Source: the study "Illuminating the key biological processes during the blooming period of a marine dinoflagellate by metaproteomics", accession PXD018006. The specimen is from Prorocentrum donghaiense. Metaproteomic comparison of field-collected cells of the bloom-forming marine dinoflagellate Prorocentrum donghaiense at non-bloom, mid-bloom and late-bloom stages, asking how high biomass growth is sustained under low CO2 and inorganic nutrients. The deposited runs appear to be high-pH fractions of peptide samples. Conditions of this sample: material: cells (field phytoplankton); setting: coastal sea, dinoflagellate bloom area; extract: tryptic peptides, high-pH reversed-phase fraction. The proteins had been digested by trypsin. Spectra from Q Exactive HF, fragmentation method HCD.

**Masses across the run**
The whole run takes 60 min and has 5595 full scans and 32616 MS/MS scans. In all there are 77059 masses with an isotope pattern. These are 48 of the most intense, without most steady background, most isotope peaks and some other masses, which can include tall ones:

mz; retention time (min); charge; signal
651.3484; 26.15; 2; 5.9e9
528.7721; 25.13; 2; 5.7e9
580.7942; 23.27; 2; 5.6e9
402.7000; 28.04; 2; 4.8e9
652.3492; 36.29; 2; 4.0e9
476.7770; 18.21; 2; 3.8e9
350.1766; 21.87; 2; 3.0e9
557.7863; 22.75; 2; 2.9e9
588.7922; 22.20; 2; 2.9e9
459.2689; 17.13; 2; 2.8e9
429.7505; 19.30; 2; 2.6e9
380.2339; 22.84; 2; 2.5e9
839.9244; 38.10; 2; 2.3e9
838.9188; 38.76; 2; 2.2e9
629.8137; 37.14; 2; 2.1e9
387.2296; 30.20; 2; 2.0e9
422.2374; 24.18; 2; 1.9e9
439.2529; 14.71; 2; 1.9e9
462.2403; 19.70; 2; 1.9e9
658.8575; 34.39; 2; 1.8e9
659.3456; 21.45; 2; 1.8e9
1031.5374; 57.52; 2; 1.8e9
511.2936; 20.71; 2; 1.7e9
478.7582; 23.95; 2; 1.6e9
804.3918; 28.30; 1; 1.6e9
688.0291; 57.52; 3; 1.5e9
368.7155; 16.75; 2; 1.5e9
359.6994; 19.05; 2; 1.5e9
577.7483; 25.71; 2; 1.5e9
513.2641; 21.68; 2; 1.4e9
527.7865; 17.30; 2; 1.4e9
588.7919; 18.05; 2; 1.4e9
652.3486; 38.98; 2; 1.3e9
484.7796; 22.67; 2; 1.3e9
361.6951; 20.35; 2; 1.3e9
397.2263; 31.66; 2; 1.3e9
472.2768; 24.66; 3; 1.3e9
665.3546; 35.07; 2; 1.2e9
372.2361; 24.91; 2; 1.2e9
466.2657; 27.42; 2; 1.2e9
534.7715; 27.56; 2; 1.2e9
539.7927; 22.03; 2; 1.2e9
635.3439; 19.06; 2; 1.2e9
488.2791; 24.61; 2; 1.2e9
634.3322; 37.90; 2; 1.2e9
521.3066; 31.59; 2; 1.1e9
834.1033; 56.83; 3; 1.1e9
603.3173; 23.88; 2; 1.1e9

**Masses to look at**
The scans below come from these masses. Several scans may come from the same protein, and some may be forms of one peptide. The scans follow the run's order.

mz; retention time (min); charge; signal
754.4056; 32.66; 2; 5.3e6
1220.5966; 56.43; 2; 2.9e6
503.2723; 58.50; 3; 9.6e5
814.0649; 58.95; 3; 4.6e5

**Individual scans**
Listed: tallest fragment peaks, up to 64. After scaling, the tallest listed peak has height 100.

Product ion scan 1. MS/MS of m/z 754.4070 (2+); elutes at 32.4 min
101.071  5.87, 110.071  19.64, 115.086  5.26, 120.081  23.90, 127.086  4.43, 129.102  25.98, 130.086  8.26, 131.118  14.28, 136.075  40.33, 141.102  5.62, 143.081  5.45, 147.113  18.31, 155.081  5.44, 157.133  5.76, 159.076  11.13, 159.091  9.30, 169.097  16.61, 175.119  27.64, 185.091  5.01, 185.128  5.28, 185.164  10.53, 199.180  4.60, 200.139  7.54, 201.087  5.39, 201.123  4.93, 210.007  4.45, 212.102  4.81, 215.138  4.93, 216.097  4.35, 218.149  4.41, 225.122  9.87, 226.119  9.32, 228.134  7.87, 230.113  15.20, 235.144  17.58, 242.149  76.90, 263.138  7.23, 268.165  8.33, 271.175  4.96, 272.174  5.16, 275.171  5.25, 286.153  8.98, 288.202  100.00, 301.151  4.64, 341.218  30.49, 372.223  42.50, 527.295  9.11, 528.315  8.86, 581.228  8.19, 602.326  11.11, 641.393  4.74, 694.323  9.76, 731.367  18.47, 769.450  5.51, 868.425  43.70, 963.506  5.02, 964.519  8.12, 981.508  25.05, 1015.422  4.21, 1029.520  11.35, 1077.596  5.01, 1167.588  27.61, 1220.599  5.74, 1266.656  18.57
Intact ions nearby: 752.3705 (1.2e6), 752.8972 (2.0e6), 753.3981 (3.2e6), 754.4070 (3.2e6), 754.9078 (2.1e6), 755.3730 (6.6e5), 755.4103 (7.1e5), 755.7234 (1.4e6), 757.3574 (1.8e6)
Putative peptide: IQVWLHEQADLR, probability 99%
Source protein: Small nuclear ribonucleoprotein E (PCOR1329_LOCUS85101, A0ABN9YE81, Prorocentrum cordatum)
Assignments: 101.07 -> Imm-Q; 110.07 -> Imm-H; 159.09 -> Imm-W; 175.12 -> y1; 200.14 -> QV-CO internal; 225.12 -> b2-NH3; 228.13 -> QV internal; 242.15 -> b2; 271.18 -> y2-NH3; 286.15 -> VW internal; 288.20 -> y2; 341.22 -> b3; 527.30 -> b4; 602.33 -> y5; 731.37 -> y6; 868.43 -> y7; 963.51 -> y8-H2O; 981.51 -> y8; 1167.59 -> y9; 1220.60 -> b10; 1266.66 -> y10

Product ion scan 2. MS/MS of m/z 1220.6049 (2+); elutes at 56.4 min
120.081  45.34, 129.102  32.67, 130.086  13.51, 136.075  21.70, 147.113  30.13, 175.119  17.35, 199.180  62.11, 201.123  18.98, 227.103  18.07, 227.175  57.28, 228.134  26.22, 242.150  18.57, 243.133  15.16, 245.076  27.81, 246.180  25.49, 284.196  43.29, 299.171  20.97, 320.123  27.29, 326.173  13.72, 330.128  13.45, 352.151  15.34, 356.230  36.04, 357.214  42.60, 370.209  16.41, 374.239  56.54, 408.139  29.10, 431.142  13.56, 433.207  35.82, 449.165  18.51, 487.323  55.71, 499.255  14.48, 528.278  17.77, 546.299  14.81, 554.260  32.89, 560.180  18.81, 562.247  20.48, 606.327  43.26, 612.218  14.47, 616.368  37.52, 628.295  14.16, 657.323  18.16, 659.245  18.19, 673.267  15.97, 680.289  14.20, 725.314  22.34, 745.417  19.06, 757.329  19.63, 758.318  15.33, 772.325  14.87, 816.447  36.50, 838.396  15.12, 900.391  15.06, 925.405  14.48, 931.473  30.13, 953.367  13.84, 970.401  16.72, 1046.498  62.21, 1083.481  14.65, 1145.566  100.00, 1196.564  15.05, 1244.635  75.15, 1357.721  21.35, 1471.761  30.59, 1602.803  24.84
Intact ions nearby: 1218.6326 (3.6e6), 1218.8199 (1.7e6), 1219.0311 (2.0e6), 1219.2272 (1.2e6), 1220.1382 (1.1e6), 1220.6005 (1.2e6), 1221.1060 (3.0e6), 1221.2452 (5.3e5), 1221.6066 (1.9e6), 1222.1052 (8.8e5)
Putative peptide: ILGFDEYMNLVVDDAEEIQVK, probability 99%
Source protein: Small nuclear ribonucleoprotein E (PCOR1329_LOCUS85101, A0ABN9YE81, Prorocentrum cordatum)
Assignments: 120.08 -> Imm-F; 129.10 -> y1-H2O; 130.09 -> y1-NH3; 136.08 -> Imm-Y; 147.11 -> y1; 199.18 -> a2; 227.18 -> b2; 228.13 -> NL internal; 242.15 -> IQ internal; 243.13 -> EI internal; 245.08 -> DE internal; 246.18 -> y2; 284.20 -> b3; 320.12 -> GFD internal; 330.13 -> VDD internal; 356.23 -> y3-H2O; 357.21 -> y3-NH3; 374.24 -> y3; 408.14 -> DEY internal; 431.14 -> DDAE internal; 433.21 -> LGFD internal; 449.17 -> GFDE internal; 487.32 -> y4; 528.28 -> b5-H2O; 616.37 -> y5; 657.32 -> b6-H2O; 816.45 -> y7; 838.40 -> b7; 931.47 -> y8; 1046.50 -> y9; 1083.48 -> b9; 1145.57 -> y10; 1196.56 -> b10; 1244.64 -> y11; 1357.72 -> y12; 1471.76 -> y13; 1602.80 -> y14

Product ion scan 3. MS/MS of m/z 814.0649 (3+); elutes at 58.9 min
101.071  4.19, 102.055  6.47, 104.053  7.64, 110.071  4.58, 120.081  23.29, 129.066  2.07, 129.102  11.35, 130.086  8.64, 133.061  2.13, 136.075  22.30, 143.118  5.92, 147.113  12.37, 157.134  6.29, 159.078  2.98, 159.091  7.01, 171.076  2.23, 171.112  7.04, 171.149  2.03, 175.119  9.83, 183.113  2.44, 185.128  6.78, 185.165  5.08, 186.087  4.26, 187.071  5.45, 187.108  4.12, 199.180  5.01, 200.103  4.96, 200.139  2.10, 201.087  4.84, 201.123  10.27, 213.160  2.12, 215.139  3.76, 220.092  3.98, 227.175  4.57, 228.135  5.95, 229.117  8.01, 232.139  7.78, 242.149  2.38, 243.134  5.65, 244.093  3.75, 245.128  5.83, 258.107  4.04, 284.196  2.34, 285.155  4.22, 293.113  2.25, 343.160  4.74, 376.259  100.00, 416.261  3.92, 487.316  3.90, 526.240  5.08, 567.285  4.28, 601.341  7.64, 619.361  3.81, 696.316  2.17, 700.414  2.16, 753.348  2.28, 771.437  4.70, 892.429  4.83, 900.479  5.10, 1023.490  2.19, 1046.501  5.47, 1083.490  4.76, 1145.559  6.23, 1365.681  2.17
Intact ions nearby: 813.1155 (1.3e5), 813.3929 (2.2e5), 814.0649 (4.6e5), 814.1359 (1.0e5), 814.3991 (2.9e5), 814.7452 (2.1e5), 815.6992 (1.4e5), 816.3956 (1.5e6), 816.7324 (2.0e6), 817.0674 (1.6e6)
Same neutral mass as scan 2, at another charge, but 3 min later. The peaks in common include that scan's b2, b3, b9, y1, y4, y9 and y10.
Putative peptide: ILGFDEYMNLVVDDAEEIQVK, probability 90%
Source protein: Small nuclear ribonucleoprotein E (PCOR1329_LOCUS85101, A0ABN9YE81, Prorocentrum cordatum)
Assignments: 101.07 -> Imm-Q; 102.06 -> Imm-E; 104.05 -> Imm-M; 120.08 -> Imm-F; 129.10 -> y1-H2O; 130.09 -> y1-NH3; 136.08 -> Imm-Y; 147.11 -> y1; 199.18 -> a2; 227.18 -> b2; 284.20 -> b3; 487.32 -> y4; 1046.50 -> y9; 1083.49 -> b9; 1145.56 -> y10

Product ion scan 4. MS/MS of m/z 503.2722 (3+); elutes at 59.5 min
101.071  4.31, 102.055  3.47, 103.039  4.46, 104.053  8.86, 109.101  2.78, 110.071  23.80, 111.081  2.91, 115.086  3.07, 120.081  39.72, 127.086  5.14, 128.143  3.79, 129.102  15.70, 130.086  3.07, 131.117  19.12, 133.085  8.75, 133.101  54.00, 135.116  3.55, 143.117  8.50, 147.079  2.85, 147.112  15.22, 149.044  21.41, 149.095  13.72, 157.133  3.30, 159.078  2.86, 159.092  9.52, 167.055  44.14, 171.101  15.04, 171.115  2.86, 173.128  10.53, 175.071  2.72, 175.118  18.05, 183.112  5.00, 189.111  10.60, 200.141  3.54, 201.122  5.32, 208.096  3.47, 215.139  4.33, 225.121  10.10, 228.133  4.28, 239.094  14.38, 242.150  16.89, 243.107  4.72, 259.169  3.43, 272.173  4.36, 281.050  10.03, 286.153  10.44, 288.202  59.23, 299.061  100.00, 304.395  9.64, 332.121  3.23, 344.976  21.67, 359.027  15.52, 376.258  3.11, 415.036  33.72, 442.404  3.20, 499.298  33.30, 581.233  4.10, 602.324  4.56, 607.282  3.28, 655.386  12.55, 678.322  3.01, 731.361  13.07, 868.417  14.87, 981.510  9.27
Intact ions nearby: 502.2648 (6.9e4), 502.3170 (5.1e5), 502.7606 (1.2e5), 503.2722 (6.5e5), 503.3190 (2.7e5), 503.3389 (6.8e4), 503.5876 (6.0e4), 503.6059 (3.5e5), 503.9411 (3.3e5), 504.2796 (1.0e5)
Same neutral mass as scan 1, in a different charge state, but 27 min later. The peaks in common include that scan's b2, y1, y2, y5, y6, y7 and y8.
Putative peptide: IQVWLHEQADLR, probability 99%
Source protein: Small nuclear ribonucleoprotein E (PCOR1329_LOCUS85101, A0ABN9YE81, Prorocentrum cordatum)
Assignments: 101.07 -> Imm-Q; 102.06 -> Imm-E; 110.07 -> Imm-H; 159.09 -> Imm-W; 175.12 -> y1; 225.12 -> b2-NH3; 242.15 -> b2; 288.20 -> y2; 602.32 -> y5; 731.36 -> y6; 868.42 -> y7; 981.51 -> y8

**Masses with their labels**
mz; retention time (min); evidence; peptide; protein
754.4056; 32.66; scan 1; IQVWLHEQADLR; Small nuclear ribonucleoprotein E (A0ABN9YE81)
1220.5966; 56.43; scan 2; ILGFDEYMNLVVDDAEEIQVK; Small nuclear ribonucleoprotein E (A0ABN9YE81)
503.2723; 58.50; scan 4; IQVWLHEQADLR; Small nuclear ribonucleoprotein E (A0ABN9YE81)
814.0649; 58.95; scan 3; ILGFDEYMNLVVDDAEEIQVK; Small nuclear ribonucleoprotein E (A0ABN9YE81)

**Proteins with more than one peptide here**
- Scans 1, 2, 3 and 4: 2 peptides of Small nuclear ribonucleoprotein E (PCOR1329_LOCUS85101, A0ABN9YE81, Prorocentrum cordatum). These scans cover residues 29-40 and 45-65 of its 90 residues.